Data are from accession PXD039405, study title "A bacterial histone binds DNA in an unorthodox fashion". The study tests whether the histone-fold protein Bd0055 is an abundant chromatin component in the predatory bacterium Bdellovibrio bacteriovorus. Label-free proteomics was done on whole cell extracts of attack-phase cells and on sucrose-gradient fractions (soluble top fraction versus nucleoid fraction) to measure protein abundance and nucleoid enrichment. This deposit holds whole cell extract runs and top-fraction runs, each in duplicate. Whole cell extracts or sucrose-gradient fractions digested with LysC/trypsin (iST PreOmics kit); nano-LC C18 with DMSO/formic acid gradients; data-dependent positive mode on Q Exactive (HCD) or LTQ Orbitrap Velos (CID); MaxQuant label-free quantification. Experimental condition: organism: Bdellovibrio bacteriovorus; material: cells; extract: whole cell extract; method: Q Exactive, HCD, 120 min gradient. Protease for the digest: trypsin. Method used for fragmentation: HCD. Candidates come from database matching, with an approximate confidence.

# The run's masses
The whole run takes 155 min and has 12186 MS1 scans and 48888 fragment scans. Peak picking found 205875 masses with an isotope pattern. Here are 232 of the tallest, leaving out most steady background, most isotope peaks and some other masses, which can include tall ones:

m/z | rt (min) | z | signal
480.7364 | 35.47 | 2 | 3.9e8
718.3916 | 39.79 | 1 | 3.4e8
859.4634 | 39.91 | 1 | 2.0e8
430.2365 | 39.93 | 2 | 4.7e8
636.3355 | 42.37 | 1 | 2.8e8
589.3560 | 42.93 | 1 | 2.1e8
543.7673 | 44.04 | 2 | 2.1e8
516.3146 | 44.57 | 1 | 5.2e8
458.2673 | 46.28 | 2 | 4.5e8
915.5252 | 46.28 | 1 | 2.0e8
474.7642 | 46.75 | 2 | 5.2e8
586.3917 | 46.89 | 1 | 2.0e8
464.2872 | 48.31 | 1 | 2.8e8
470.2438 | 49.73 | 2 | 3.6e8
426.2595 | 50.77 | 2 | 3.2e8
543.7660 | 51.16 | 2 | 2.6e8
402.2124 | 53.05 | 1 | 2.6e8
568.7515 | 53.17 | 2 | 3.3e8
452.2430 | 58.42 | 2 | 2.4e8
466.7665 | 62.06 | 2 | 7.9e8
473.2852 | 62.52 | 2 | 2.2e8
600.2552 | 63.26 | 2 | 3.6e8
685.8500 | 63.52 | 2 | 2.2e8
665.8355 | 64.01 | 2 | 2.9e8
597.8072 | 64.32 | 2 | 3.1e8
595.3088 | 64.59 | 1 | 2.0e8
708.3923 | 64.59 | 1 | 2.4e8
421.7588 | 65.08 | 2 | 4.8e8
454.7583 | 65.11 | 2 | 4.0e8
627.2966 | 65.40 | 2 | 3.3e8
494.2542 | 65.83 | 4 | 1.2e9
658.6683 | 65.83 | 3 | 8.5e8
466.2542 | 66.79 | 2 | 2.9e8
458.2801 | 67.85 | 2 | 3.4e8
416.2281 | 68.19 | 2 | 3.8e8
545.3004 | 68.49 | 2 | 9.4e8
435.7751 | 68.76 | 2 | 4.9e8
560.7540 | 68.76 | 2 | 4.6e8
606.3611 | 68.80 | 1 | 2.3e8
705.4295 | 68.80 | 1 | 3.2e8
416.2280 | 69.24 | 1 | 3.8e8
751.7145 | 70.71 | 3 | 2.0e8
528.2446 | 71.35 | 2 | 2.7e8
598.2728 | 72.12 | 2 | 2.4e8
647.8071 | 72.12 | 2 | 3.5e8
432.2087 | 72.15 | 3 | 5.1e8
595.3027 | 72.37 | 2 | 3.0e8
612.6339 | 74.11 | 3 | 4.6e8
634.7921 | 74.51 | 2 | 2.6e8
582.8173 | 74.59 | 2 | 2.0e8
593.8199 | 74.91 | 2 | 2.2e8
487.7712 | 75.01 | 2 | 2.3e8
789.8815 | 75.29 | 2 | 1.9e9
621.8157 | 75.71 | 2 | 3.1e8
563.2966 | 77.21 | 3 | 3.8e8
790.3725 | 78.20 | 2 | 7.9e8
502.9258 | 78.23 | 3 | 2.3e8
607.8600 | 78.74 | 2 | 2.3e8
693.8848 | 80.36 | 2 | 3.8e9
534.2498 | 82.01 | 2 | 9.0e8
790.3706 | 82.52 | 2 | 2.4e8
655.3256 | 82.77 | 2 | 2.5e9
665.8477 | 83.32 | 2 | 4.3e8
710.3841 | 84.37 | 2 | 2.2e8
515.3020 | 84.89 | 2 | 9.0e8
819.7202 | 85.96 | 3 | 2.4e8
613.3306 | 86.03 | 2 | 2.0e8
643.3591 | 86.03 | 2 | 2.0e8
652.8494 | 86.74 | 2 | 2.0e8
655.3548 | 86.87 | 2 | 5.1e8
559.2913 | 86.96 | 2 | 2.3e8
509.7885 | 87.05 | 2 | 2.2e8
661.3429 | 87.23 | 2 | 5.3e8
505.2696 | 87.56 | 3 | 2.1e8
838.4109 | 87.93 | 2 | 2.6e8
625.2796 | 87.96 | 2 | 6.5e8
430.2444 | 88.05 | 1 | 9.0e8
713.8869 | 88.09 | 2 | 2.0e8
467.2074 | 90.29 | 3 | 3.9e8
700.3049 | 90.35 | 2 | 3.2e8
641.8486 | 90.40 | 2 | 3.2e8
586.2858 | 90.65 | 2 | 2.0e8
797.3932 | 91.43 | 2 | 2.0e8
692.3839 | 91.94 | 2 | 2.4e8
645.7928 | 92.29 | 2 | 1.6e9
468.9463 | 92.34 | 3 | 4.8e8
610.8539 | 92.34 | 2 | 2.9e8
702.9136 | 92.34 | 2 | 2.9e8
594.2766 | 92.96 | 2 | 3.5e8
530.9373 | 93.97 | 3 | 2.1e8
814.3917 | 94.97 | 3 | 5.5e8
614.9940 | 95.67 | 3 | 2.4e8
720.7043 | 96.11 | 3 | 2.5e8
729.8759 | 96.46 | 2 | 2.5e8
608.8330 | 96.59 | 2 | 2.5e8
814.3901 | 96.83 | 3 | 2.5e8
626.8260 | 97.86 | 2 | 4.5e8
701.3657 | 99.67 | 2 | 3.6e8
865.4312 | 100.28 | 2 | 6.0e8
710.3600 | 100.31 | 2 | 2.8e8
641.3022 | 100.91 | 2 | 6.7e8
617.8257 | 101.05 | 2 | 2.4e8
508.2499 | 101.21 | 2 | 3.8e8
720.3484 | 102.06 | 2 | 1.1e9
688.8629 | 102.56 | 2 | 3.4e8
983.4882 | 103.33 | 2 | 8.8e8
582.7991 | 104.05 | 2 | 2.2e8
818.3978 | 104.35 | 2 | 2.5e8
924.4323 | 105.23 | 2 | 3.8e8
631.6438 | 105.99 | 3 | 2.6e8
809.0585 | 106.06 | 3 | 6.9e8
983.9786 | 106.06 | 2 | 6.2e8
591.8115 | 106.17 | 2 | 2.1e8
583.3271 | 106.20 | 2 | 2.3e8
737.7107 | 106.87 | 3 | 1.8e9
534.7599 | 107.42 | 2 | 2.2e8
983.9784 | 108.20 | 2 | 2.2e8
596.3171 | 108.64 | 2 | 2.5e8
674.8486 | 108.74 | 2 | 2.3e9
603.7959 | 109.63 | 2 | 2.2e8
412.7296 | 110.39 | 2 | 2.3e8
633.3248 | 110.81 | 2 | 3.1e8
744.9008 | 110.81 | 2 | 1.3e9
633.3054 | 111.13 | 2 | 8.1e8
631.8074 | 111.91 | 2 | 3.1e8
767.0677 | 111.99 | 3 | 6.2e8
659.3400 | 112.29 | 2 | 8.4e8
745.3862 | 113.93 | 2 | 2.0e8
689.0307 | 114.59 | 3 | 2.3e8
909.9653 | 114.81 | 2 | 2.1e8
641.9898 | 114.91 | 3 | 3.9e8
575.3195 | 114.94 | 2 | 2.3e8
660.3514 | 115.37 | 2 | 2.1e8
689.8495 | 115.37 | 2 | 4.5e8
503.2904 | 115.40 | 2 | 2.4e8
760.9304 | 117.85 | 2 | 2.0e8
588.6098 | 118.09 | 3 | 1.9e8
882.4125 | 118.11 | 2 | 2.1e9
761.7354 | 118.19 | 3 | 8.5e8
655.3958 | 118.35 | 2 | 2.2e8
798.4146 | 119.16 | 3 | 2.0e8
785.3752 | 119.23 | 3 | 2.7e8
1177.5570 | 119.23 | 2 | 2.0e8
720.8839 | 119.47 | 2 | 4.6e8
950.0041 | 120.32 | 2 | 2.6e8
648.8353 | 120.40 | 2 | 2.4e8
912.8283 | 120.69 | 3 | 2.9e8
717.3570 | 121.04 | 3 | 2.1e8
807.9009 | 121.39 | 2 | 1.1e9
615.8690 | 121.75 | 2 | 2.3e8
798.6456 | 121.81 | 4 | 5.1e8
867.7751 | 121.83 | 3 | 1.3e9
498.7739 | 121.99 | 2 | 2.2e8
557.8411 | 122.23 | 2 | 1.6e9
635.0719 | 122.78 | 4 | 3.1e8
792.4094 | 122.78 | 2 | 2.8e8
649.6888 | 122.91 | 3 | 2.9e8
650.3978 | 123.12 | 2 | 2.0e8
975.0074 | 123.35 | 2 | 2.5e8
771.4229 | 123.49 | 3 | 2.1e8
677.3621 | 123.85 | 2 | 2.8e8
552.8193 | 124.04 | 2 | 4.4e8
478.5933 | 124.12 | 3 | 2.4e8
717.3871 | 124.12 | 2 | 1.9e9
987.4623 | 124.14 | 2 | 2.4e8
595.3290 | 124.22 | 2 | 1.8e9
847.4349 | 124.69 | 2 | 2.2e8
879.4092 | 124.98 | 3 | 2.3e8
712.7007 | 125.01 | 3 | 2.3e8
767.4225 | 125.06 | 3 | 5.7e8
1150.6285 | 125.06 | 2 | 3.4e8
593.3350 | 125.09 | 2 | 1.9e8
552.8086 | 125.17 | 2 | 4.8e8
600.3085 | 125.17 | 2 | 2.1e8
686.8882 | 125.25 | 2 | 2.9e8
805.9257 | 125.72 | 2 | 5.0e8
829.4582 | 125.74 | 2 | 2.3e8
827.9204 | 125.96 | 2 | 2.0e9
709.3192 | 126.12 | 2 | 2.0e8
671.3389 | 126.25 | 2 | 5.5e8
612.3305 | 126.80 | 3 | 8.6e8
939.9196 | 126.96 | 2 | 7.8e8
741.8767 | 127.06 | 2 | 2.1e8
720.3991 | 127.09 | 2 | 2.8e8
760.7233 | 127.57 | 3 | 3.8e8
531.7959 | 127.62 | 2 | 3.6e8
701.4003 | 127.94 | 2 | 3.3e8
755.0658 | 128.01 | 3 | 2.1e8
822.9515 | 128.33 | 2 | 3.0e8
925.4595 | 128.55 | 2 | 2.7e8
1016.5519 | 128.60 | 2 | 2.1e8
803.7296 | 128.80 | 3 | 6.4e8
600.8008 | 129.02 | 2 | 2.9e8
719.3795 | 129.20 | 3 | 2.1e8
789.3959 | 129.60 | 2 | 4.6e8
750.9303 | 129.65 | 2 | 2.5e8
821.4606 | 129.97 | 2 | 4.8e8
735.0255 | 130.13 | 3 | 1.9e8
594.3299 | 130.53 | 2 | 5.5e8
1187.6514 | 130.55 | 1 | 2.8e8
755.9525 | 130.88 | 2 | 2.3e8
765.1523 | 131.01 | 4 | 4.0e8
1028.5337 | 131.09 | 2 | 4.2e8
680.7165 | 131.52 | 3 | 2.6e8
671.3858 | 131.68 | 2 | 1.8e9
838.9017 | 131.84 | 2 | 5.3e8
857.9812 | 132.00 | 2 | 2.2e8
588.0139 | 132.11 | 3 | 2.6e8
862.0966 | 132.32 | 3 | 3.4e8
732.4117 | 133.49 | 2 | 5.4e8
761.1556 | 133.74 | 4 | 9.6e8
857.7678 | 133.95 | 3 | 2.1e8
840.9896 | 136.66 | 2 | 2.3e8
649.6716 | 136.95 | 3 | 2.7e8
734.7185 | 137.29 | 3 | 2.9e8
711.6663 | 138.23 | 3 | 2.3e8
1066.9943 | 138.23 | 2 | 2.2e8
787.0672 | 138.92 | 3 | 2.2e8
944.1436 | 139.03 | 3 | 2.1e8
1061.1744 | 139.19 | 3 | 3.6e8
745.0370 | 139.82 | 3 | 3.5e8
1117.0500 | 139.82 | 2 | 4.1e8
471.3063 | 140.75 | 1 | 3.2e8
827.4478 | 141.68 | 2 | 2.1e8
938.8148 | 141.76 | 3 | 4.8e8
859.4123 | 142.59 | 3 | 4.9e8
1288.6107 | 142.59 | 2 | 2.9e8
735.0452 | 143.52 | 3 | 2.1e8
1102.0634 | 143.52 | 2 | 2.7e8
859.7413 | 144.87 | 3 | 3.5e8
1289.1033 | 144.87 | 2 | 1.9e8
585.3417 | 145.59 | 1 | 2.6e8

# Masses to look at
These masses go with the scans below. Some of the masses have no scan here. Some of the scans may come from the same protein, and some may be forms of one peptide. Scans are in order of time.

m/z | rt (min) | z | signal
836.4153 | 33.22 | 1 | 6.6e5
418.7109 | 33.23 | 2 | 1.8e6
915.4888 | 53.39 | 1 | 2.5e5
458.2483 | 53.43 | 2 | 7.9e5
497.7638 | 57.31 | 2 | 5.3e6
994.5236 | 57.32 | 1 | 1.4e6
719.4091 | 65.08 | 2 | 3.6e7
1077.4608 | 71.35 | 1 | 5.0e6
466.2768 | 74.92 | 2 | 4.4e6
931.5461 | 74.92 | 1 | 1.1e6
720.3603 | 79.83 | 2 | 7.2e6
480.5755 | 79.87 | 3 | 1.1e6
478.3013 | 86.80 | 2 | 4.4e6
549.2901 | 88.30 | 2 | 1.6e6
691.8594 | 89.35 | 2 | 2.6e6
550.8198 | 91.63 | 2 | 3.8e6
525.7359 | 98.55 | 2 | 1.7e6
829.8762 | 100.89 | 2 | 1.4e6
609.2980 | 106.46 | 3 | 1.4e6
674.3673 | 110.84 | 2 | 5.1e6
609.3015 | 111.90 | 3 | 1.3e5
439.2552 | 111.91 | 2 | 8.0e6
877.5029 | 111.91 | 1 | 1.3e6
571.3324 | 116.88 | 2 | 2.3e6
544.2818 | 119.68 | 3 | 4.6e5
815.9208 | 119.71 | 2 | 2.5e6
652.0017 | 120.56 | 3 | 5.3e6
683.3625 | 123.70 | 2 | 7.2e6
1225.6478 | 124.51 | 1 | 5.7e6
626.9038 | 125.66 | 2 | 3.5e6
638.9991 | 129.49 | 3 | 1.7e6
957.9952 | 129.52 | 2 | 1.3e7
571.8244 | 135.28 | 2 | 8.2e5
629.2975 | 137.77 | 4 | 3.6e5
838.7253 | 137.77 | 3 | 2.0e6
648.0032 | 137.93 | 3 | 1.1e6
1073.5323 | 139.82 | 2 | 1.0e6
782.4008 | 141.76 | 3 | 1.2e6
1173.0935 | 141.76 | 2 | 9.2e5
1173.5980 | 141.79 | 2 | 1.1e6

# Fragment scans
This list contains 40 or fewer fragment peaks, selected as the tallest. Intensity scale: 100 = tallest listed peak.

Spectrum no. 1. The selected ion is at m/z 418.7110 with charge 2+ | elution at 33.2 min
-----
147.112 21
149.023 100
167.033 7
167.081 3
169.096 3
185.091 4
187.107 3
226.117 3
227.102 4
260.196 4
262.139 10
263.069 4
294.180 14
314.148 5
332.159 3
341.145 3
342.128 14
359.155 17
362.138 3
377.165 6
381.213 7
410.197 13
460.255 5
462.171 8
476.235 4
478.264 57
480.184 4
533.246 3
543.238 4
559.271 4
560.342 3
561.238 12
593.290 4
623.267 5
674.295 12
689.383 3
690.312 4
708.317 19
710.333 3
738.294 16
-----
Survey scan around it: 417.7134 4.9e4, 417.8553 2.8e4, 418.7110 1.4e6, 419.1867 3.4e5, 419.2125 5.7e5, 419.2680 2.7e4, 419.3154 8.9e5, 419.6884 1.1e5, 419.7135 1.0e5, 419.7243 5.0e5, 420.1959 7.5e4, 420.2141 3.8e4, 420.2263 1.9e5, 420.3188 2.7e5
Hits:
- KDDPSFK 99%
Source protein: FHA domain-containing protein (Bd0473, Q6MQJ3)
Peak assignments: y1 at 147.112, PS-H2O internal at 167.081, PS internal at 185.091, b2-H2O at 226.117, b2-NH3 at 227.102, y2 at 294.180, PSF-H2O internal at 314.148, PSF internal at 332.159, b3-H2O at 341.145, b3-NH3 at 342.128, b3 at 359.155, y3 at 381.213, precursor-NH3^2+ at 410.197, y4-H2O at 460.255, y4 at 478.264, b5 at 543.238, y5 at 593.290, b6 at 690.312, y6 at 708.317

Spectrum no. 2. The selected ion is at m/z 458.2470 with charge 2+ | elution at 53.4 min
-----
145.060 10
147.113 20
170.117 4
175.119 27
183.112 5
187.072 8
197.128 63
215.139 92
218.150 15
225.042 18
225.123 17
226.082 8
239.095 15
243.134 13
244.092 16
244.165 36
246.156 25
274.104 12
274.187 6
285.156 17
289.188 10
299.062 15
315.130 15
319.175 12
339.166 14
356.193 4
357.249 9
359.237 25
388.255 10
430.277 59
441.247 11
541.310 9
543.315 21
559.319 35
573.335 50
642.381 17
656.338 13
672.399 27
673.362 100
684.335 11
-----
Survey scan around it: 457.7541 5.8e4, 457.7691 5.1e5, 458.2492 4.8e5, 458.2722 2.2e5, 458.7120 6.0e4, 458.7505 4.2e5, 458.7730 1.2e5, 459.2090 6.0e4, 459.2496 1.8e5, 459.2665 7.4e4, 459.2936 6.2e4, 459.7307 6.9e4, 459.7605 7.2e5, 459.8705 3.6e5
Hits:
- EINEALAR 98%
Source protein: Isopentenyl-diphosphate delta-isomerase (fni, Q6MMK2)
Peak assignments: y1 at 175.119, a2 at 215.139, b2-H2O at 225.123, NE-H2O internal at 226.082, b2 at 243.134, NE internal at 244.092, y2 at 246.156, NEA internal at 315.130, b3-H2O at 339.166, y3 at 359.237, y4 at 430.277, y5-H2O at 541.310, y5 at 559.319, y6-NH3 at 656.338, y6 at 673.362
Further peaks fit a co-eluting peptide: ELVGQVAAK (2+), giving y1 at 147.113, y2 at 218.150, y3 at 289.188, y4 at 388.255, y6 at 573.335, y7 at 672.399

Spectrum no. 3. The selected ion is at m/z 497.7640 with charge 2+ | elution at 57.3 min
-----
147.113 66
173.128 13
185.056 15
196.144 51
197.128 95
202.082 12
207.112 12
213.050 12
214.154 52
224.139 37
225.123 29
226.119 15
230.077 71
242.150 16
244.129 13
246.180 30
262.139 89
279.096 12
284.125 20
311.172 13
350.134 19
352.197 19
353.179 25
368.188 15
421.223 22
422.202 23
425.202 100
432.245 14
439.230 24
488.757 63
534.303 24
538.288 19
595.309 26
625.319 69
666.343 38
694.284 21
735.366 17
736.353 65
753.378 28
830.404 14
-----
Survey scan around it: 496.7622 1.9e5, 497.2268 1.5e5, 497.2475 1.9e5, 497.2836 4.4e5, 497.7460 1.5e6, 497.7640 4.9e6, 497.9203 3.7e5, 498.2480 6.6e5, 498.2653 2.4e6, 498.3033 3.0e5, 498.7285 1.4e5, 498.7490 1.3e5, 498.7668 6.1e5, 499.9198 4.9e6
Hits:
- QLQSIYDK 90%
Peak assignments: y1 at 147.113, a2 at 214.154, b2-H2O at 224.139, b2-NH3 at 225.123, b2 at 242.150, y2-H2O at 244.129, y2 at 262.139, YD internal at 279.096, b3-H2O at 352.197, b3-NH3 at 353.179, y6-H2O^2+ at 368.188, y3 at 425.202, b4-H2O at 439.230, precursor-H2O^2+ at 488.757, y4 at 538.288, y5 at 625.319, y6-H2O at 735.366, y6-NH3 at 736.353, y6 at 753.378, b7-H2O at 830.404

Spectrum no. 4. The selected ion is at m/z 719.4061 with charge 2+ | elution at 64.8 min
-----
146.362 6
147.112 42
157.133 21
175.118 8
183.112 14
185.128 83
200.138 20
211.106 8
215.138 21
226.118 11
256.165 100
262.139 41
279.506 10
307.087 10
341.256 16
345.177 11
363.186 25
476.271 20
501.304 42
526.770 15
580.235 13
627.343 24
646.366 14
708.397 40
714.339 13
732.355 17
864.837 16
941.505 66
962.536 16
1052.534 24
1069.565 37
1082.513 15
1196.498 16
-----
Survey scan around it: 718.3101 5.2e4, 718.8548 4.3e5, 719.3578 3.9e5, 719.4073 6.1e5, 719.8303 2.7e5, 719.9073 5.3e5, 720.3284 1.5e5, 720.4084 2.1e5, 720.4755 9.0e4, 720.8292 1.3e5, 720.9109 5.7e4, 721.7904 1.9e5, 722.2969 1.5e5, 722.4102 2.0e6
Hits:
- LAAIQGHTGIITDK 99%
Source protein: Putative dehydrogenase (Bd3160, Q6MIJ6)
Peak assignments: y1 at 147.112, a2 at 157.133, b2 at 185.128, IT internal at 215.138, b3 at 256.165, y2 at 262.139, y3-H2O at 345.177, y3 at 363.186, y4 at 476.271, y10-NH3^2+ at 526.770, y12^2+ at 627.343, y6 at 646.366, y9 at 941.505, b10 at 962.536, y10-NH3 at 1052.534, y10 at 1069.565

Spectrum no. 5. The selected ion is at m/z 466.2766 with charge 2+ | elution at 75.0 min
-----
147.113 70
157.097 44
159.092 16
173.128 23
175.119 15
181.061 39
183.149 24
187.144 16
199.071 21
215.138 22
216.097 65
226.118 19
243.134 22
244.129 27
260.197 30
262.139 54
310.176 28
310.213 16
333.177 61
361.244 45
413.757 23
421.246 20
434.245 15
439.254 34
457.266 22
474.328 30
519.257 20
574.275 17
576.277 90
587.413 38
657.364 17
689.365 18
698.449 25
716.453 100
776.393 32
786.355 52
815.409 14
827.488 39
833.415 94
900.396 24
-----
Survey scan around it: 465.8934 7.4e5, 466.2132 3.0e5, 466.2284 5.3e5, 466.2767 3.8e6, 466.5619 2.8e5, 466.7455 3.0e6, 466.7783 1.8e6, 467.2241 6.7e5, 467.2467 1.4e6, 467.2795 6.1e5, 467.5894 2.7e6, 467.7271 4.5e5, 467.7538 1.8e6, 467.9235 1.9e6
Hits:
- SQELLTIK 99%
Source protein: FHA domain-containing protein (Bd0473, Q6MQJ3)
Peak assignments: y1 at 147.113, b2-NH3 at 199.071, b2 at 216.097, y2 at 260.197, y3 at 361.244, y7-H2O^2+ at 413.757, precursor-H2O^2+ at 457.266, y4 at 474.328, y5 at 587.413, y6-H2O at 698.449, y6 at 716.453, y7-NH3 at 827.488

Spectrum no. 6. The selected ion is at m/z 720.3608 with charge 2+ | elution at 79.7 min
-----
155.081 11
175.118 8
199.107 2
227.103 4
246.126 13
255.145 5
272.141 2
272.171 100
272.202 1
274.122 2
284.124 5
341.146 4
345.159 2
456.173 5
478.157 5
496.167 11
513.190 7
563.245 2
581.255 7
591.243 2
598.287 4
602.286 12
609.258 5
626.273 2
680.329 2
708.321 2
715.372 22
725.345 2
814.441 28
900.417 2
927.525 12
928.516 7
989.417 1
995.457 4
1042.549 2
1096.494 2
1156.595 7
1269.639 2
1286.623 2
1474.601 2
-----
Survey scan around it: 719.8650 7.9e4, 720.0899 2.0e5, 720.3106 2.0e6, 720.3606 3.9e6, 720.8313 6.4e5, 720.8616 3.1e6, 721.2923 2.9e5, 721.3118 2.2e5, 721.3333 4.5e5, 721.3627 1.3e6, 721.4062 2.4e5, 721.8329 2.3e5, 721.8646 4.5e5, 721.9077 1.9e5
Hits:
- GPENDIVLSQDPR 99%
Source protein: FHA domain-containing protein (Bd0473, Q6MQJ3)
Peak assignments: b2 at 155.081, y1 at 175.118, PE-CO internal at 199.107, PE internal at 227.103, y2-NH3 at 255.145, y2 at 272.171, b3 at 284.124, PEN internal at 341.146, PEND internal at 456.173, b5-NH3 at 496.167, b5 at 513.190, y5 at 602.286, b6 at 626.273, b7-NH3 at 708.321, y6 at 715.372, b7 at 725.345, y7 at 814.441, y8 at 927.525, y9 at 1042.549, y10 at 1156.595

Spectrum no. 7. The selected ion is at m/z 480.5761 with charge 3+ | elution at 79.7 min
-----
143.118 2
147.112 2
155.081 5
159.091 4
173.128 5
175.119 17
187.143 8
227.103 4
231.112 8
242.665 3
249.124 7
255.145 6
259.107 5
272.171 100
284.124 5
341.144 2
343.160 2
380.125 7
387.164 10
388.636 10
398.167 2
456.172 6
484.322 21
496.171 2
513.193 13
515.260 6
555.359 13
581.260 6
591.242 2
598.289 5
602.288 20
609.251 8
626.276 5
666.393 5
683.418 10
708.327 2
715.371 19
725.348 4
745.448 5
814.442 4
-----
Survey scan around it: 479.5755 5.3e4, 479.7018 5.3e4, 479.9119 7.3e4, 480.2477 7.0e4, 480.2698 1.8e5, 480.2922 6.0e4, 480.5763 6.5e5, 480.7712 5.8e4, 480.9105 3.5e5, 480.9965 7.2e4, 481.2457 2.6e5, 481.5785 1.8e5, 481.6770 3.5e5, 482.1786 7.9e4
Same neutral mass as scan 6, at another charge and at about the same time. Recurring here: that scan's b5, b6, b7, y1, y2, y5, y6 and y7.
Hits:
- GPENDIVLSQDPR 99%
Source protein: FHA domain-containing protein (Bd0473, Q6MQJ3)
Peak assignments: b2 at 155.081, y1 at 175.119, PE internal at 227.103, y4-H2O^2+ at 249.124, y2-NH3 at 255.145, y2 at 272.171, b3 at 284.124, PEN internal at 341.144, NDI internal at 343.160, b4 at 398.167, PEND internal at 456.172, b5-NH3 at 496.171, b5 at 513.193, y4 at 515.260, y5 at 602.288, b6-NH3 at 609.251, b6 at 626.276, y6 at 715.371, b7 at 725.348, y7 at 814.442

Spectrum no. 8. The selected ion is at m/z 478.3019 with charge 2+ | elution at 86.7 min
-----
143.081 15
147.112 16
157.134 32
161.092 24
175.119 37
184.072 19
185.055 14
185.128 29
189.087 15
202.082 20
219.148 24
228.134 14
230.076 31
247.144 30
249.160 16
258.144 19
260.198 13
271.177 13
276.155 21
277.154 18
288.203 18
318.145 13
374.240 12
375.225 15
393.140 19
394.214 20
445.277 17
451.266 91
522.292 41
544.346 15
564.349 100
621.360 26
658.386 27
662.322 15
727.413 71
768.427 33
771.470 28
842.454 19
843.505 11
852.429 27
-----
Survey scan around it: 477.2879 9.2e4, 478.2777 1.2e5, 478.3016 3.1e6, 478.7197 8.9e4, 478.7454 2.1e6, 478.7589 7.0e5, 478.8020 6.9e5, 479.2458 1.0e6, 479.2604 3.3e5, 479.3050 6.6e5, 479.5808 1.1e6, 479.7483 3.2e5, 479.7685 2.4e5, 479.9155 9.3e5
Hits:
- LALNVANIK 95%
Source protein: Putative dehydrogenase (Bd3160, Q6MIJ6)
Peak assignments: y1 at 147.112, a2 at 157.134, b2 at 185.128, y2 at 260.198, y3 at 374.240, y4 at 445.277, y5 at 544.346, b6-H2O at 564.349, y6 at 658.386, y7 at 771.470

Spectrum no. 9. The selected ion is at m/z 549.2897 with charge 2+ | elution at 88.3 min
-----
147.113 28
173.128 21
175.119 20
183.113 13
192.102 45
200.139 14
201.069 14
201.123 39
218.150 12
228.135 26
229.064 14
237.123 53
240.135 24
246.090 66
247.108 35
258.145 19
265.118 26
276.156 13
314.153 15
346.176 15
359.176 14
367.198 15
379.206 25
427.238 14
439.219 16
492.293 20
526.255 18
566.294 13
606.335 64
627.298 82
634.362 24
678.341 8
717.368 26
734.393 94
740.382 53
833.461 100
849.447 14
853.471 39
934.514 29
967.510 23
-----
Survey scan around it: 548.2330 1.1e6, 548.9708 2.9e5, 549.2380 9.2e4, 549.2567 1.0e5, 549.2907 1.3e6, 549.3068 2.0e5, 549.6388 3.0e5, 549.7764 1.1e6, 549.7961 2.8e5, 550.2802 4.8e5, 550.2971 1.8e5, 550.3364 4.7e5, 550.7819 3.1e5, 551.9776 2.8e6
Hits:
- YTVQNLGFR 99%
Source protein: Sulfatase-modifying factor enzyme-like domain-containing protein (Bd2607, Q6MK09)
Peak assignments: TV-CO internal at 173.128, y1 at 175.119, TV-H2O internal at 183.113, VQ-CO internal at 200.139, TV internal at 201.123, VQ internal at 228.135, a2 at 237.123, b2-H2O at 247.108, b2 at 265.118, b3-H2O at 346.176, y3 at 379.206, y4 at 492.293, y5 at 606.335, y6-NH3 at 717.368, y6 at 734.393, y7 at 833.461, y8 at 934.514
Further peaks fit a co-eluting peptide: MNLLTSYEK (2+), giving y1 at 147.113, b2 at 246.090, y2 at 276.156, b3 at 359.176, y3 at 439.219, y5 at 627.298, y6 at 740.382, y7 at 853.471, y8 at 967.510

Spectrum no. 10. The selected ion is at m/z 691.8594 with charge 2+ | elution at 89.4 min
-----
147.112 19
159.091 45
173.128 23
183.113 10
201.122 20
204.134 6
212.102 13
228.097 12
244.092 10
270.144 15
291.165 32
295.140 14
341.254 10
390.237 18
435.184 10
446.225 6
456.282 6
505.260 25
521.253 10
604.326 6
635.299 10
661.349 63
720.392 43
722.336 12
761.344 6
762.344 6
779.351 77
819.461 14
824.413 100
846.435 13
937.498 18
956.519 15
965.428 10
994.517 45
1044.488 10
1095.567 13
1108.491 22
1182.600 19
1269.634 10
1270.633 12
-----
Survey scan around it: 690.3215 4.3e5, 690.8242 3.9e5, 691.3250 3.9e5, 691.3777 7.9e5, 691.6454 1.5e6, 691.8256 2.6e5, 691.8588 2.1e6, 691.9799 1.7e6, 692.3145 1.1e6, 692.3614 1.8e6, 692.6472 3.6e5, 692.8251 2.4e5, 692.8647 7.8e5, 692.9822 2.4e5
Hits:
- LSSTGIYGVDVSGK 99%
Source protein: Isopentenyl-diphosphate delta-isomerase (fni, Q6MMK2)
Peak assignments: y1 at 147.112, a2 at 173.128, b2-H2O at 183.113, b2 at 201.122, y2 at 204.134, b3-H2O at 270.144, y3 at 291.165, y4 at 390.237, YGVD internal at 435.184, b5 at 446.225, y5 at 505.260, y6 at 604.326, y7 at 661.349, y8 at 824.413, y9 at 937.498, y10 at 994.517, y11 at 1095.567, y12 at 1182.600, y13 at 1269.634, y13 iso1 at 1270.633
Further peaks fit a co-eluting peptide: KLVDQFDM[Oxidation]DWGSNSGTEK (3+), giving b3 at 341.254, b4 at 456.282, y5 at 521.253, y6 at 635.299, y8 at 779.351, b7 at 846.435, y9 at 965.428, b9 at 1108.491

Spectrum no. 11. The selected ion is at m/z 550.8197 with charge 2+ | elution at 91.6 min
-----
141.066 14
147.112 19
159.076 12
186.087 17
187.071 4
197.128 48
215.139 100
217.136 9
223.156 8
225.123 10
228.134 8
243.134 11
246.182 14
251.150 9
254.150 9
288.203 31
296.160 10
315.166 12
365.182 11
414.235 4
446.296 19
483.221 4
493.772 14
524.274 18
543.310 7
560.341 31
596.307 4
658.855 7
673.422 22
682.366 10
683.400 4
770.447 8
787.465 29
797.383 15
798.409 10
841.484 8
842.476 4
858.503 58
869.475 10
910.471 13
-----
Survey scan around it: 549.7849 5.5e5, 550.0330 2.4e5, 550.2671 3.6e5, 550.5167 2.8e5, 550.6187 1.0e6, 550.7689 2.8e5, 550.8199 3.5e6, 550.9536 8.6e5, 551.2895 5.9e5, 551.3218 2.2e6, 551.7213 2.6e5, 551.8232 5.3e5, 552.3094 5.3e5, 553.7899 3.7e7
Hits:
- EIANINSLVK 99%
Source protein: Putative dehydrogenase (Bd3160, Q6MIJ6)
Peak assignments: y1 at 147.112, AN internal at 186.087, a2 at 215.139, b2-H2O at 225.123, NI internal at 228.134, b2 at 243.134, y2 at 246.182, b3-H2O at 296.160, INS internal at 315.166, NSLV internal at 414.235, y4 at 446.296, b5-NH3 at 524.274, y5-NH3 at 543.310, y5 at 560.341, y6 at 673.422, y7-NH3 at 770.447, y7 at 787.465, y8-NH3 at 841.484, y8 at 858.503

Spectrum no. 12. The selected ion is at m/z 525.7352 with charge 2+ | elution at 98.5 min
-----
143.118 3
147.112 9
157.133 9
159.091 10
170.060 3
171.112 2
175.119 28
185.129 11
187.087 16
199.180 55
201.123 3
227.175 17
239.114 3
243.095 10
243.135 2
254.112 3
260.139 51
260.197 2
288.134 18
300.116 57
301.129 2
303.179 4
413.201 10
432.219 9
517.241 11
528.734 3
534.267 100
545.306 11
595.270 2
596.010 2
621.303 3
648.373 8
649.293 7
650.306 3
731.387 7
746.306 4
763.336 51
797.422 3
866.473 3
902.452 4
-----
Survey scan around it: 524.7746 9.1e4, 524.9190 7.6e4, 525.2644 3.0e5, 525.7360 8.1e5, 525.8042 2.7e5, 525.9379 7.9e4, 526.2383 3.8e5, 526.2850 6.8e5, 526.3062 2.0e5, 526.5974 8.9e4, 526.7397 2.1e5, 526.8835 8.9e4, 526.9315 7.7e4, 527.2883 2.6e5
Hits:
- TWNDPFDR 98%
Source protein: Putative dehydrogenase (Bd3160, Q6MIJ6)
Peak assignments: W immonium at 159.091, y1 at 175.119, a2 at 260.139, b2 at 288.134, WN internal at 301.129, y4-NH3 at 517.241, y4 at 534.267, y5 at 649.293, y6-NH3 at 746.306, y6 at 763.336
Further peaks fit a co-eluting peptide: FGNWLEGAR (2+), giving y3 at 303.179, y4 at 432.219, y5 at 545.306, y6 at 731.387, y8 at 902.452

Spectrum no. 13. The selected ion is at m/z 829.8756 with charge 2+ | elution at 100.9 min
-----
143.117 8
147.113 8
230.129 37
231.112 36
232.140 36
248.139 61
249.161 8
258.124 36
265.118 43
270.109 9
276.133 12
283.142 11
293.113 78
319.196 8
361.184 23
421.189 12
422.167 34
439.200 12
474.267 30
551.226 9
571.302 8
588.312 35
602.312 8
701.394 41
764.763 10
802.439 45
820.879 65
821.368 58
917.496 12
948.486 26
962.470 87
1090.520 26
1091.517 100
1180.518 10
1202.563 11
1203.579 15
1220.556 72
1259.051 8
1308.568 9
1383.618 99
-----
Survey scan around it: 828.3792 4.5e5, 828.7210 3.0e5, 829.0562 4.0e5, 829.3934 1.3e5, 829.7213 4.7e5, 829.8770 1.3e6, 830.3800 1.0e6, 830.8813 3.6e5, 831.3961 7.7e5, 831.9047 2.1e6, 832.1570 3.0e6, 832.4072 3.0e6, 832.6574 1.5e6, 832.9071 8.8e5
Hits:
- QFYEEC[Carbamidomethyl]TLNLEGR 99%
Source protein: FHA domain-containing protein (Bd0473, Q6MQJ3)
Peak assignments: y2 at 232.140, a2 at 248.139, b2-H2O at 258.124, YE-CO internal at 265.118, b2 at 276.133, YE internal at 293.113, y3 at 361.184, b3-H2O at 421.189, b3-NH3 at 422.167, b3 at 439.200, y4 at 474.267, y5 at 588.312, y6 at 701.394, y7 at 802.439, precursor-H2O^2+ at 820.879, precursor-NH3^2+ at 821.368, y8 at 962.470, y9 at 1091.517, y10 at 1220.556, y11 at 1383.618

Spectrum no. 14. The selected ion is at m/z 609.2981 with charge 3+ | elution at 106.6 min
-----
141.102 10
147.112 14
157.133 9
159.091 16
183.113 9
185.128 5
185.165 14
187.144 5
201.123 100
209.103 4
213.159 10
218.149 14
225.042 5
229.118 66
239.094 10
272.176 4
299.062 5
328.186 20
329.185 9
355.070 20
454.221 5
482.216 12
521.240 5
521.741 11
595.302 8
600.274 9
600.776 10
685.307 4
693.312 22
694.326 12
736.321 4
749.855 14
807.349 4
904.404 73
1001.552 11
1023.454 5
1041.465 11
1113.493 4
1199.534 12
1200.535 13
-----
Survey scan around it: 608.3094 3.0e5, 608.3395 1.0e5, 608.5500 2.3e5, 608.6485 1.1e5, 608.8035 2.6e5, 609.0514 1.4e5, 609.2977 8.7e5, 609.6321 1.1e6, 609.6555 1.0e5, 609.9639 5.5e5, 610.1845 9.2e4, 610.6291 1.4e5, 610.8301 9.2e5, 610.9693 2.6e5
Hits:
- DLVIWSAHPAMEEEAK 99%
Source protein: Putative dehydrogenase (Bd3160, Q6MIJ6)
Peak assignments: y1 at 147.112, W immonium at 159.091, LV-CO internal at 185.165, a2 at 201.123, AH internal at 209.103, LV internal at 213.159, y2 at 218.149, b2 at 229.118, b3 at 328.186, y3-H2O at 329.185, WSAH internal at 482.216, y9^2+ at 521.240, y11^2+ at 600.274, y11^2+ iso1 at 600.776, y12^2+ at 693.312, y6 at 736.321, y13^2+ at 749.855, y7 at 807.349, y8 at 904.404, y9-H2O at 1023.454, y9 at 1041.465, y11 at 1199.534, y11 iso1 at 1200.535

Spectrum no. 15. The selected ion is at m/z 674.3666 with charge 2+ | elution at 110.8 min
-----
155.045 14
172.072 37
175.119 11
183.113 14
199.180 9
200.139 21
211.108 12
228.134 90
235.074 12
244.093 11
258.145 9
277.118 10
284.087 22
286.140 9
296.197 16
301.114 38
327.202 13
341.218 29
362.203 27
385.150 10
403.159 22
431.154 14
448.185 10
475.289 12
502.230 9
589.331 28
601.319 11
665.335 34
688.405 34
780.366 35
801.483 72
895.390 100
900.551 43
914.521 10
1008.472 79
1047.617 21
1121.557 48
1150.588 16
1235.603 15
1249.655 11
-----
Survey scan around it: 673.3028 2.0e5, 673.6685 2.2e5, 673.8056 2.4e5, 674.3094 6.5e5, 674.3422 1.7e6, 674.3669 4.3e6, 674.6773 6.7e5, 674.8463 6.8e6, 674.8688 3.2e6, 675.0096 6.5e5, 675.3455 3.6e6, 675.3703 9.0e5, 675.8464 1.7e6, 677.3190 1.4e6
Hits:
- GNEFVLVNLSQK 99%
Source protein: FHA domain-containing protein (Bd0473, Q6MQJ3)
Peak assignments: b2-NH3 at 155.045, b2 at 172.072, y2-NH3 at 258.145, b3-NH3 at 284.087, b3 at 301.114, LVN internal at 327.202, y3 at 362.203, b4-NH3 at 431.154, b4 at 448.185, y4 at 475.289, y5 at 589.331, y6 at 688.405, y7 at 801.483, y8 at 900.551, y9 at 1047.617
Further peaks fit a co-eluting peptide: INLLDDNQFTR (2+), giving y1 at 175.119, b2 at 228.134, b3 at 341.218, y5 at 665.335, y6 at 780.366, y7 at 895.390, y8 at 1008.472, y9 at 1121.557, y10 at 1235.603

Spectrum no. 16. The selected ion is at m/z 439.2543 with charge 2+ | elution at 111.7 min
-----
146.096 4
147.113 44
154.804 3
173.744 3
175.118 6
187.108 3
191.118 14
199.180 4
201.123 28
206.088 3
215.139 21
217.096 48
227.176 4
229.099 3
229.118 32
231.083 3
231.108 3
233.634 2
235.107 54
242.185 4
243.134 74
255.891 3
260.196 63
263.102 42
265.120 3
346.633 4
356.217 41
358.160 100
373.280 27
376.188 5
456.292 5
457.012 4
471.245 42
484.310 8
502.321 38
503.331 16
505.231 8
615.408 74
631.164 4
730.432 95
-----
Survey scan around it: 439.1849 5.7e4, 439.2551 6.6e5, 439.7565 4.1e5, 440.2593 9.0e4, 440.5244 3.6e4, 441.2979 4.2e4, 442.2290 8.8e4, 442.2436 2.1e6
Hits:
- FDIEIIK 99%
Source protein: FHA domain-containing protein (Bd0473, Q6MQJ3)
Peak assignments: y1 at 147.113, II-CO internal at 199.180, DI-CO internal at 201.123, IE-CO internal at 215.139, II internal at 227.176, DI internal at 229.118, a2 at 235.107, y2-H2O at 242.185, IE internal at 243.134, y2 at 260.196, b2 at 263.102, IEI internal at 356.217, DIE internal at 358.160, y3 at 373.280, b3 at 376.188, DIEI internal at 471.245, y4-H2O at 484.310, y4 at 502.321, b4 at 505.231, y5 at 615.408, y6 at 730.432

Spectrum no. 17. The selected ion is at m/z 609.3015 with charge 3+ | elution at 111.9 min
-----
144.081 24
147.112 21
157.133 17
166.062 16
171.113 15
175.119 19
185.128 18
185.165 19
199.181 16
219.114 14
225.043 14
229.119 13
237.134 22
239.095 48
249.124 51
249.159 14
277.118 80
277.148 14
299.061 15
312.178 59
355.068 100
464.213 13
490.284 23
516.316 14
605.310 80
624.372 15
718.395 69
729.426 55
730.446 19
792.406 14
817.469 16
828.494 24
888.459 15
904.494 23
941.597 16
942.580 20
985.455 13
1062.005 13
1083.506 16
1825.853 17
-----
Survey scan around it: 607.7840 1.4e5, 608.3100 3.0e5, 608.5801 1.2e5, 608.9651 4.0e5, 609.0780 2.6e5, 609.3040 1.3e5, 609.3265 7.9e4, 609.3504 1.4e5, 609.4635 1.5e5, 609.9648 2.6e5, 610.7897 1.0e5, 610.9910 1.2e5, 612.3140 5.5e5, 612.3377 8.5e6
Hits:
- VHPYM[Oxidation]NYSVLDAMLR selected as M+1 98%
Source protein: Putative dehydrogenase (Bd3160, Q6MIJ6)
Peak assignments: y1 at 175.119, b2 at 237.134, NYSV internal at 464.213, y4 at 490.284, y5 at 605.310, y6 at 718.395, y7 at 817.469, y8 at 904.494

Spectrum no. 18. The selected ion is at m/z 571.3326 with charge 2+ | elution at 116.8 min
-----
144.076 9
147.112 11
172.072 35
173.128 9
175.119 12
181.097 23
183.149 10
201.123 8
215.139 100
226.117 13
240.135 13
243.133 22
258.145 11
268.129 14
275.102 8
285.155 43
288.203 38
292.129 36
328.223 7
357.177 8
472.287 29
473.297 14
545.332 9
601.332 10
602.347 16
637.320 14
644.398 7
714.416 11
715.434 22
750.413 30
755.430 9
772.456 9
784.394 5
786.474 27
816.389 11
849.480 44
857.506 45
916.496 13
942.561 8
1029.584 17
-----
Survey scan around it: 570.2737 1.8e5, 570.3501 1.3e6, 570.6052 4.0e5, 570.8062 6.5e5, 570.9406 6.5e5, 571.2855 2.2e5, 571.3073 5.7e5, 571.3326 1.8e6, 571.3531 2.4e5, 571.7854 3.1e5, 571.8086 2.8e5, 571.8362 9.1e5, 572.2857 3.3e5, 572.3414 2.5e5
Hits:
- NGLAAIENLVK 99%
Source protein: Isopentenyl-diphosphate delta-isomerase (fni, Q6MMK2)
Peak assignments: a2 at 144.076, y1 at 147.112, b2 at 172.072, b3-NH3 at 268.129, b3 at 285.155, IEN internal at 357.177, y5 at 602.347, y6 at 715.434, y7 at 786.474, y8 at 857.506

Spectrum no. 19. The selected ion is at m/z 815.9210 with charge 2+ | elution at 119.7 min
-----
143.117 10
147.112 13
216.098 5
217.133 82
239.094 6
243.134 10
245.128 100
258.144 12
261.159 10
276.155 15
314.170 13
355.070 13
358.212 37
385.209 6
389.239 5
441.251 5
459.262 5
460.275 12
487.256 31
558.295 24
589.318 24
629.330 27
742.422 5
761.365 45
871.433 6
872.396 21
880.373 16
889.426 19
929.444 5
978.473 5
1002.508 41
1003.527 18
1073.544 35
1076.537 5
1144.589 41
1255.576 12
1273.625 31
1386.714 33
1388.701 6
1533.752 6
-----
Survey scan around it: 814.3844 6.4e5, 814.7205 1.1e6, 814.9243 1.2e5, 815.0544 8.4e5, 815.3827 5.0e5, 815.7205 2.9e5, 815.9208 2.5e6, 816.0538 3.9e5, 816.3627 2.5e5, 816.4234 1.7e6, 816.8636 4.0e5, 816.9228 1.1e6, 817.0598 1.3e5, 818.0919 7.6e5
Hits:
- PFLEAALQGDEALEK 99%
Source protein: Isopentenyl-diphosphate delta-isomerase (fni, Q6MMK2)
Peak assignments: y1 at 147.112, a2 at 217.133, LE internal at 243.134, b2 at 245.128, y2-H2O at 258.144, FL internal at 261.159, y2 at 276.155, LEA internal at 314.170, b3 at 358.212, LEAA internal at 385.209, y3 at 389.239, a4 at 459.262, y4 at 460.275, b4 at 487.256, b5 at 558.295, y5 at 589.318, b6 at 629.330, b7 at 742.422, y7 at 761.365, y8-NH3 at 872.396, y8 at 889.426, y9 at 1002.508, y10 at 1073.544, y11 at 1144.589, y12 at 1273.625, y13 at 1386.714

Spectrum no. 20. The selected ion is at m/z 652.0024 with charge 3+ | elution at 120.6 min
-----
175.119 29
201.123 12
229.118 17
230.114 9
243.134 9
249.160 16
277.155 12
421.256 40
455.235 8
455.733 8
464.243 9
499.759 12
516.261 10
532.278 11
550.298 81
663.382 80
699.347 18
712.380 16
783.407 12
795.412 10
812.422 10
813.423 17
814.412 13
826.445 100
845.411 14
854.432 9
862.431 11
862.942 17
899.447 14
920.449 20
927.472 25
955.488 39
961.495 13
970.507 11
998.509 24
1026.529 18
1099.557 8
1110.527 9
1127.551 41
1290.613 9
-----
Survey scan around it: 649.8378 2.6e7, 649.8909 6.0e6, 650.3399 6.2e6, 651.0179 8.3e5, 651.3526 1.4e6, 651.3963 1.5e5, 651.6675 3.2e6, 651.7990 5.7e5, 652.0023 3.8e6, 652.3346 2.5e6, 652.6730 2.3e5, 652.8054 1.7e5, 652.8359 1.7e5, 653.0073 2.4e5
Hits:
- IDMRPVTNAEYLEFVR selected as M+1 99%
Source protein: Sulfatase-modifying factor enzyme-like domain-containing protein (Bd2607, Q6MK09)
Peak assignments: y1 at 175.119, a2 at 201.123, b2 at 229.118, LE internal at 243.134, YL-CO internal at 249.160, YL internal at 277.155, y3 at 421.256, b8-H2O^2+ at 455.235, b8-H2O^2+ iso1 at 455.733, b8^2+ at 464.243, b9^2+ at 499.759, b4 at 516.261, y4 at 550.298, y5 at 663.382, b6 at 712.380, b7-H2O at 795.412, b7 at 813.423, y6 at 826.445, y14-NH3^2+ at 854.432, y14^2+ at 862.942, y15^2+ at 920.449, b8 at 927.472, y7 at 955.488, a9 at 970.507, b9 at 998.509, y8 at 1026.529, a10 at 1099.557, b10-NH3 at 1110.527, b10 at 1127.551, b11 at 1290.613

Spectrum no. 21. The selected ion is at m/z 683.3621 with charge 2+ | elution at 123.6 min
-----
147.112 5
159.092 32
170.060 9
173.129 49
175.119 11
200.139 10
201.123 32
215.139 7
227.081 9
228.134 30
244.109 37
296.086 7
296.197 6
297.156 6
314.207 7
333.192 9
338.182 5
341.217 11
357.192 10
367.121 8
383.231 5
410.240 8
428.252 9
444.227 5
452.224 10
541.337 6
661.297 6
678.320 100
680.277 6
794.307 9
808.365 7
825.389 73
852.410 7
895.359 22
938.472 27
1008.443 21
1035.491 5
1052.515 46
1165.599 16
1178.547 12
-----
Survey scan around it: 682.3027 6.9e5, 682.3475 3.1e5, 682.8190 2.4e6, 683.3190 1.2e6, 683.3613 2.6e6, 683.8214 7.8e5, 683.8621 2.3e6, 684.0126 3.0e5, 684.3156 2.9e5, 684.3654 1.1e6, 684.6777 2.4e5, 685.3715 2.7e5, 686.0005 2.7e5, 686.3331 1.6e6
Hits:
- SIINLFPENYR 99%
Source protein: Putative dehydrogenase (Bd3160, Q6MIJ6)
Peak assignments: a2 at 173.129, y1 at 175.119, IN-CO internal at 200.139, b2 at 201.123, IN internal at 228.134, b3-H2O at 296.197, b3 at 314.207, y2 at 338.182, IIN internal at 341.217, b4-H2O at 410.240, b4 at 428.252, y3 at 452.224, b5 at 541.337, y5-NH3 at 661.297, y5 at 678.320, y6-NH3 at 808.365, y6 at 825.389, y7 at 938.472, y8-NH3 at 1035.491, y8 at 1052.515, y9 at 1165.599

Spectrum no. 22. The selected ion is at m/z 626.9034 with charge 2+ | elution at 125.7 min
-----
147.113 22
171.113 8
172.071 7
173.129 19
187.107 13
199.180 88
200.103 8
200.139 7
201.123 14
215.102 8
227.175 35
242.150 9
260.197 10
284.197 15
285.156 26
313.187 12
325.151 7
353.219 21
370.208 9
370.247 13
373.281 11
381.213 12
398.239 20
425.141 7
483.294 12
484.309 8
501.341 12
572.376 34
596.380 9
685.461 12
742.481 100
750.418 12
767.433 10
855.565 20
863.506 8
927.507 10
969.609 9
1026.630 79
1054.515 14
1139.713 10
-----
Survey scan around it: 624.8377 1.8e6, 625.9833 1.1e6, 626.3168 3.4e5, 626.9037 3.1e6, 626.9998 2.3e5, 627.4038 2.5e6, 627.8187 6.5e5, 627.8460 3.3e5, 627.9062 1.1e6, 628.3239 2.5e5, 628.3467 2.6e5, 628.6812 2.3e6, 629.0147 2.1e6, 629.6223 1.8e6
Hits:
- LLGNIGIAQLIK 98%
Source protein: Isopentenyl-diphosphate delta-isomerase (fni, Q6MMK2)
Peak assignments: y1 at 147.113, LG internal at 171.113, GN internal at 172.071, a2 at 199.180, AQ internal at 200.103, b2 at 227.175, QL internal at 242.150, y2 at 260.197, b3 at 284.197, LGN internal at 285.156, IAQ internal at 313.187, GIAQ internal at 370.208, a4 at 370.247, y3 at 373.281, b4-NH3 at 381.213, b4 at 398.239, y4-NH3 at 484.309, y4 at 501.341, y5 at 572.376, y6 at 685.461, y7 at 742.481, y8 at 855.565, b9-NH3 at 863.506, y9 at 969.609, y10 at 1026.630, y11 at 1139.713

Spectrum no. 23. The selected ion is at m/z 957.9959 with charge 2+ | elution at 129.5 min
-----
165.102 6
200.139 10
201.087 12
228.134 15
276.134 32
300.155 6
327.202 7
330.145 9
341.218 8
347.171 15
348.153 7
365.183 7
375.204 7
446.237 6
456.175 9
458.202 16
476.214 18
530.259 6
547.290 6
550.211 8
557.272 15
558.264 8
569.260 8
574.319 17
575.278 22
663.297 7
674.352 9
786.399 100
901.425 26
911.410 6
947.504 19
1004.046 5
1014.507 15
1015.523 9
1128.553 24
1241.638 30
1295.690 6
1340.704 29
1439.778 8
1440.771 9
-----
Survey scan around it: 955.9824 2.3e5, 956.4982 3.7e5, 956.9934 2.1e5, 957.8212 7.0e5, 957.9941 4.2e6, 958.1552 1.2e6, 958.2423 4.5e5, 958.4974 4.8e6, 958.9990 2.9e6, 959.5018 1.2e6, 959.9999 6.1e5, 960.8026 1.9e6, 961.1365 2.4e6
Hits:
- EAFQVVLNLDPDNELAK 99%
Source protein: FHA domain-containing protein (Bd0473, Q6MQJ3)
Peak assignments: y2-H2O at 200.139, b2 at 201.087, QV internal at 228.134, FQ internal at 276.134, QVV internal at 327.202, b3-H2O at 330.145, LNL internal at 341.218, AFQ internal at 347.171, b3 at 348.153, FQV internal at 375.204, AFQV internal at 446.237, PDNE internal at 456.175, b4-H2O at 458.202, b4 at 476.214, a5 at 547.290, b5-H2O at 557.272, PDNEL internal at 569.260, y5 at 574.319, b5 at 575.278, b6 at 674.352, y7 at 786.399, y8 at 901.425, y9 at 1014.507, y10 at 1128.553, y11 at 1241.638, y12 at 1340.704, y13 at 1439.778, y13 iso1 at 1440.771

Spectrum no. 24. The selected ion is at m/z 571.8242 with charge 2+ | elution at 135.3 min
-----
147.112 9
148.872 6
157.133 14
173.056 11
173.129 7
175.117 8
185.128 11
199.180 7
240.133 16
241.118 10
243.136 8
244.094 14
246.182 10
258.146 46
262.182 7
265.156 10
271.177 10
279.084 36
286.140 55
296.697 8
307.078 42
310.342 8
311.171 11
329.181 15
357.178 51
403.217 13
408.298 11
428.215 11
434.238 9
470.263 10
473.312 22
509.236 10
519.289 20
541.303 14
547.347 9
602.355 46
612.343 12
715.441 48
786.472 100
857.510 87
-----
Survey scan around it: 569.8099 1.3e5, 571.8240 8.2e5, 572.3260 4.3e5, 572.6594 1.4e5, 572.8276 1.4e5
Relative to scan 18, this peptide measures about 0.98 Da heavier. The peaks in common include that scan's y1, y5, y6, y7 and y8. Shifted by that mass: that scan's b2 to 173.056, b3 to 286.140.
Hits:
- N[Deamidated]GLAAIENLVK 98%
Source protein: Isopentenyl-diphosphate delta-isomerase (fni, Q6MMK2)
Peak assignments: y1 at 147.112, LA-CO internal at 157.133, b2 at 173.056, LA internal at 185.128, IE internal at 243.136, EN internal at 244.094, y2 at 246.182, a3 at 258.146, b3 at 286.140, a4 at 329.181, b4 at 357.178, b5 at 428.215, IENL internal at 470.263, y4 at 473.312, b6 at 541.303, y5 at 602.355, y6 at 715.441, y7 at 786.472, y8 at 857.510

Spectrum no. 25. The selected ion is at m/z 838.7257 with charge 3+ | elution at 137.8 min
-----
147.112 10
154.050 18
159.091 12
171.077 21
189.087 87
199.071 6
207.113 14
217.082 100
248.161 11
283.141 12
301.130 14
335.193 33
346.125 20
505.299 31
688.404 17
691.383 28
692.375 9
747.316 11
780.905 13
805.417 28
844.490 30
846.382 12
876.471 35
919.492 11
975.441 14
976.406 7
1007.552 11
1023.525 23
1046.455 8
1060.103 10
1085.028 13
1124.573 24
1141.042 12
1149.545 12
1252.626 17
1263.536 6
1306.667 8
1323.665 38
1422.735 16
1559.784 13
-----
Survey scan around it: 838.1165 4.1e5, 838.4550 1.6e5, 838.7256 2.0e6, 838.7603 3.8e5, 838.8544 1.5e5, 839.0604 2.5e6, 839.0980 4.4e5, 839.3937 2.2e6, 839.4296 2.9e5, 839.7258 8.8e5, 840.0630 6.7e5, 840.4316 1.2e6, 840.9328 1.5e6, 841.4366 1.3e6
Hits:
- SEESDMLYHVAQTFANWGISTK 99%
Source protein: Isopentenyl-diphosphate delta-isomerase (fni, Q6MMK2)
Peak assignments: y1 at 147.112, y3-H2O^2+ at 159.091, a2 at 189.087, b2-H2O at 199.071, b2 at 217.082, y2 at 248.161, YH internal at 301.130, y3 at 335.193, b3 at 346.125, y5 at 505.299, y6 at 691.383, y7 at 805.417, b15-H2O^2+ at 846.382, y8 at 876.471, y9 at 1023.525, y19^2+ at 1085.028, y10 at 1124.573, y20-NH3^2+ at 1141.042, y20^2+ at 1149.545, y11 at 1252.626, y12 at 1323.665, y13 at 1422.735, y14 at 1559.784

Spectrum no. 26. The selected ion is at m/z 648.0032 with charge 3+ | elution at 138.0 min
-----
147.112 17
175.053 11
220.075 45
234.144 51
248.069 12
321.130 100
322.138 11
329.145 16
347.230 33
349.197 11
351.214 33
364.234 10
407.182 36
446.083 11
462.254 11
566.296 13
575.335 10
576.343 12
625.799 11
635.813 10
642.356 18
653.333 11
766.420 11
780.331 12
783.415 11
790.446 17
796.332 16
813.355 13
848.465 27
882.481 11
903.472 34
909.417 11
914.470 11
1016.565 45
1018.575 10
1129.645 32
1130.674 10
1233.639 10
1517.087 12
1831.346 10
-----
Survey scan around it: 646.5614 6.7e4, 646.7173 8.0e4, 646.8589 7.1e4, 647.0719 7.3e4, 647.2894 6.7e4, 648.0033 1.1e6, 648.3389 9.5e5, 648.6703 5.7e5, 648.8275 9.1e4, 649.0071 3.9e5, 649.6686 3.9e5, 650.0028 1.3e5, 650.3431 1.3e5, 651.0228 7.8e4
Hits:
- C[Carbamidomethyl]SDSLLHIINDVLDISK 99%
Source protein: histidine kinase (Bd3779, Q6MGY7)
Peak assignments: y1 at 147.112, a2 at 220.075, y2 at 234.144, b2 at 248.069, NDV internal at 329.145, y3 at 347.230, LLH internal at 364.234, b7^2+ at 407.182, y4 at 462.254, y5 at 575.335, b11-H2O^2+ at 625.799, y14^2+ at 790.446, b7 at 813.355, y16-H2O^2+ at 882.481, y8 at 903.472, y9 at 1016.565, y10 at 1129.645

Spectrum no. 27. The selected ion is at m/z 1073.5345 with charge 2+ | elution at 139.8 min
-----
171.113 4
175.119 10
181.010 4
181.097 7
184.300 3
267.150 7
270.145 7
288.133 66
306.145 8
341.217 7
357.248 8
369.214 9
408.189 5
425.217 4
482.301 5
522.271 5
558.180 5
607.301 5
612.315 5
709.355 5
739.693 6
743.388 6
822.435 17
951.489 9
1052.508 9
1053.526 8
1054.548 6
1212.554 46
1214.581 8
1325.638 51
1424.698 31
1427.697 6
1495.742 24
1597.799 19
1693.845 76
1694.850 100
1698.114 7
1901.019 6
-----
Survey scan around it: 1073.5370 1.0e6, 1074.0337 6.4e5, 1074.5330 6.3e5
Hits:
- GTFFPTAVLC[Carbamidomethyl]TELEEYIR 99%
Source protein: Putative dehydrogenase (Bd3160, Q6MIJ6)
Peak assignments: AV internal at 171.113, y1 at 175.119, PTA internal at 270.145, b3-H2O at 288.133, b3 at 306.145, PTAV internal at 369.214, y5 at 709.355, y6 at 822.435, y9 at 1212.554, y10 at 1325.638, y11 at 1424.698, y12 at 1495.742, y14 at 1693.845, y14 iso1 at 1694.850

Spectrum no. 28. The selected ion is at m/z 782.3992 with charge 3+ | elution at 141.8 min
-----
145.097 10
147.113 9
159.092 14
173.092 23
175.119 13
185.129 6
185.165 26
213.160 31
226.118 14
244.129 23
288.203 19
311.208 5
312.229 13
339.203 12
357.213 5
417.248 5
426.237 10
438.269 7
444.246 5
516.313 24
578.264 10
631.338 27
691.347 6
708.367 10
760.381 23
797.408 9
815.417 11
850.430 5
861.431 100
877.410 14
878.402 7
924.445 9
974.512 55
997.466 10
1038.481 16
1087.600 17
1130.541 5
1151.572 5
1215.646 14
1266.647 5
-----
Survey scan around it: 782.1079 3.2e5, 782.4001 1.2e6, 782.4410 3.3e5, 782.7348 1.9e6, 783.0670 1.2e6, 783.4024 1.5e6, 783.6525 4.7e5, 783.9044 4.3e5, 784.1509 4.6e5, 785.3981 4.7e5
Hits:
- TAALSIEEWEQLITEDVEIR 99%
Source protein: Putative dehydrogenase (Bd3160, Q6MIJ6)
Peak assignments: a2 at 145.097, W immonium at 159.092, b2 at 173.092, y1 at 175.119, AL internal at 185.129, b3-H2O at 226.118, b3 at 244.129, y2 at 288.203, b4-H2O at 339.203, b4 at 357.213, y3 at 417.248, b5-H2O at 426.237, b5 at 444.246, y4 at 516.313, y5 at 631.338, y6 at 760.381, b8-H2O at 797.408, b8 at 815.417, y7 at 861.431, y8 at 974.512, y9 at 1087.600, b10 at 1130.541, y10 at 1215.646
Further peaks fit a co-eluting peptide: LVVAPGALVGSIGVIM[Oxidation]EFANIEK (3+), giving y1 at 147.113, b2 at 213.160, b3 at 312.229, y7 at 850.430, y8 at 997.466, y11 at 1266.647

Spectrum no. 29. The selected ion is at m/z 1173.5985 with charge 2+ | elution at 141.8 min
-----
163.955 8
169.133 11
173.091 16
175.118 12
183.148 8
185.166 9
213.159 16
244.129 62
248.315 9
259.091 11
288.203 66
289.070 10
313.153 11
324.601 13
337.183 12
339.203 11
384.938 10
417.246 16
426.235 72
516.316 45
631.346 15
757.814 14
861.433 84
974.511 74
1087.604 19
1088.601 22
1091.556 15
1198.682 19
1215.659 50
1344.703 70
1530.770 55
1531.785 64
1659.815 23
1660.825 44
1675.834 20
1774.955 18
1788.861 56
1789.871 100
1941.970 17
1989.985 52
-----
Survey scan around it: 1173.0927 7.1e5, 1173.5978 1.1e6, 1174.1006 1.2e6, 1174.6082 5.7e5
Hits:
- TAALSIEEWEQLITEDVEIR selected as M+1 99%
Source protein: Putative dehydrogenase (Bd3160, Q6MIJ6)
Peak assignments: b2 at 173.091, y1 at 175.118, b3 at 244.129, EE internal at 259.091, y2 at 288.203, b4-H2O at 339.203, y3 at 417.246, b5-H2O at 426.235, y4 at 516.316, y5 at 631.346, y7 at 861.433, y8 at 974.511, y9 at 1087.604, y9 iso1 at 1088.601, y10 at 1215.659, y11 at 1344.703, y12 at 1530.770, y12 iso1 at 1531.785, y13 at 1659.815, y13 iso1 at 1660.825, y14 at 1788.861, y14 iso1 at 1789.871

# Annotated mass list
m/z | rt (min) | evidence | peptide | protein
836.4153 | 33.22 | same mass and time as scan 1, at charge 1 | KDDPSFK | FHA domain-containing protein (Q6MQJ3)
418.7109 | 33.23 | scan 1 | KDDPSFK | FHA domain-containing protein (Q6MQJ3)
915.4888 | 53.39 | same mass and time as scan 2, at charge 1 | EINEALAR | fni
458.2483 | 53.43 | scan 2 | EINEALAR | fni
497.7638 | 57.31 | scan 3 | QLQSIYDK | -
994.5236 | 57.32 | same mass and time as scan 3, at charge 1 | QLQSIYDK | -
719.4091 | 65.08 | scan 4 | LAAIQGHTGIITDK | Putative dehydrogenase (Q6MIJ6)
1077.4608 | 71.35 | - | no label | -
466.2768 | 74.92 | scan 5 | SQELLTIK | FHA domain-containing protein (Q6MQJ3)
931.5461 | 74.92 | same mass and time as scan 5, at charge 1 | SQELLTIK | FHA domain-containing protein (Q6MQJ3)
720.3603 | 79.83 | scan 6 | GPENDIVLSQDPR | FHA domain-containing protein (Q6MQJ3)
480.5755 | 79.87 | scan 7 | GPENDIVLSQDPR | FHA domain-containing protein (Q6MQJ3)
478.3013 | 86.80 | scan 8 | LALNVANIK | Putative dehydrogenase (Q6MIJ6)
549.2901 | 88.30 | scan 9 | YTVQNLGFR | Sulfatase-modifying factor enzyme-like domain-containing protein (Q6MK09)
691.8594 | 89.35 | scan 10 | LSSTGIYGVDVSGK | fni
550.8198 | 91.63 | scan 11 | EIANINSLVK | Putative dehydrogenase (Q6MIJ6)
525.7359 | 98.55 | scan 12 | TWNDPFDR | Putative dehydrogenase (Q6MIJ6)
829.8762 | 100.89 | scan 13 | QFYEEC[Carbamidomethyl]TLNLEGR | FHA domain-containing protein (Q6MQJ3)
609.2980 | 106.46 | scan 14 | DLVIWSAHPAMEEEAK | Putative dehydrogenase (Q6MIJ6)
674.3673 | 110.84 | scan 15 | GNEFVLVNLSQK | FHA domain-containing protein (Q6MQJ3)
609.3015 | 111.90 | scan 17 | VHPYM[Oxidation]NYSVLDAMLR selected as M+1 | Putative dehydrogenase (Q6MIJ6)
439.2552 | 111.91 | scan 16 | FDIEIIK | FHA domain-containing protein (Q6MQJ3)
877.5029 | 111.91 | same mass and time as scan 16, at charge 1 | FDIEIIK | FHA domain-containing protein (Q6MQJ3)
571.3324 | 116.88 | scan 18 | NGLAAIENLVK | fni
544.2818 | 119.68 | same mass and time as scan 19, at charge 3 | PFLEAALQGDEALEK | fni
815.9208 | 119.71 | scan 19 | PFLEAALQGDEALEK | fni
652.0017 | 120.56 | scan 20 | IDMRPVTNAEYLEFVR selected as M+1 | Sulfatase-modifying factor enzyme-like domain-containing protein (Q6MK09)
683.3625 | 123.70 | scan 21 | SIINLFPENYR | Putative dehydrogenase (Q6MIJ6)
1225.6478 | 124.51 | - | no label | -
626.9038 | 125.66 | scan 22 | LLGNIGIAQLIK | fni
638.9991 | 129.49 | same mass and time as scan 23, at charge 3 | EAFQVVLNLDPDNELAK | FHA domain-containing protein (Q6MQJ3)
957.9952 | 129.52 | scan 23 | EAFQVVLNLDPDNELAK | FHA domain-containing protein (Q6MQJ3)
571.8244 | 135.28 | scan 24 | N[Deamidated]GLAAIENLVK | fni
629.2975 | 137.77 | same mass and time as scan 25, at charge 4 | SEESDMLYHVAQTFANWGISTK | fni
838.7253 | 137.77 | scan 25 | SEESDMLYHVAQTFANWGISTK | fni
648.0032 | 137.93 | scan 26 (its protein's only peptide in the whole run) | C[Carbamidomethyl]SDSLLHIINDVLDISK | histidine kinase (Q6MGY7) (rests on one peptide)
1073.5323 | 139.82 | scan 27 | GTFFPTAVLC[Carbamidomethyl]TELEEYIR | Putative dehydrogenase (Q6MIJ6)
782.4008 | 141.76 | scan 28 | TAALSIEEWEQLITEDVEIR | Putative dehydrogenase (Q6MIJ6)
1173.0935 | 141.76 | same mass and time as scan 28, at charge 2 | TAALSIEEWEQLITEDVEIR | Putative dehydrogenase (Q6MIJ6)
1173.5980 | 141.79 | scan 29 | TAALSIEEWEQLITEDVEIR selected as M+1 | Putative dehydrogenase (Q6MIJ6)

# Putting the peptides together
- Scans 1, 5, 6, 7, 13, 15, 16 and 23: 7 peptides of FHA domain-containing protein (Bd0473, Q6MQJ3). These scans cover residues 13-19, 39-51, 63-74, 259-266, 299-315, 363-369 and 373-385 of its 386 residues.
- Scans 2, 10, 18, 19, 22, 24 and 25: 6 peptides of Isopentenyl-diphosphate delta-isomerase (fni, Q6MMK2). These scans cover residues 83-90, 129-140, 179-189, 212-225, 238-259 and 302-316 of its 347 residues.
- Scans 4, 8, 11, 12, 14, 17, 21, 27, 28 and 29: 9 peptides of Putative dehydrogenase (Bd3160, Q6MIJ6). These scans cover residues 99-108, 120-137, 171-179, 231-246, 252-277, 283-302, 366-373 and 681-694 of its 709 residues.
- Scans 9 and 20: 2 peptides of Sulfatase-modifying factor enzyme-like domain-containing protein (Bd2607, Q6MK09). These scans cover residues 50-65 and 236-244 of its 247 residues.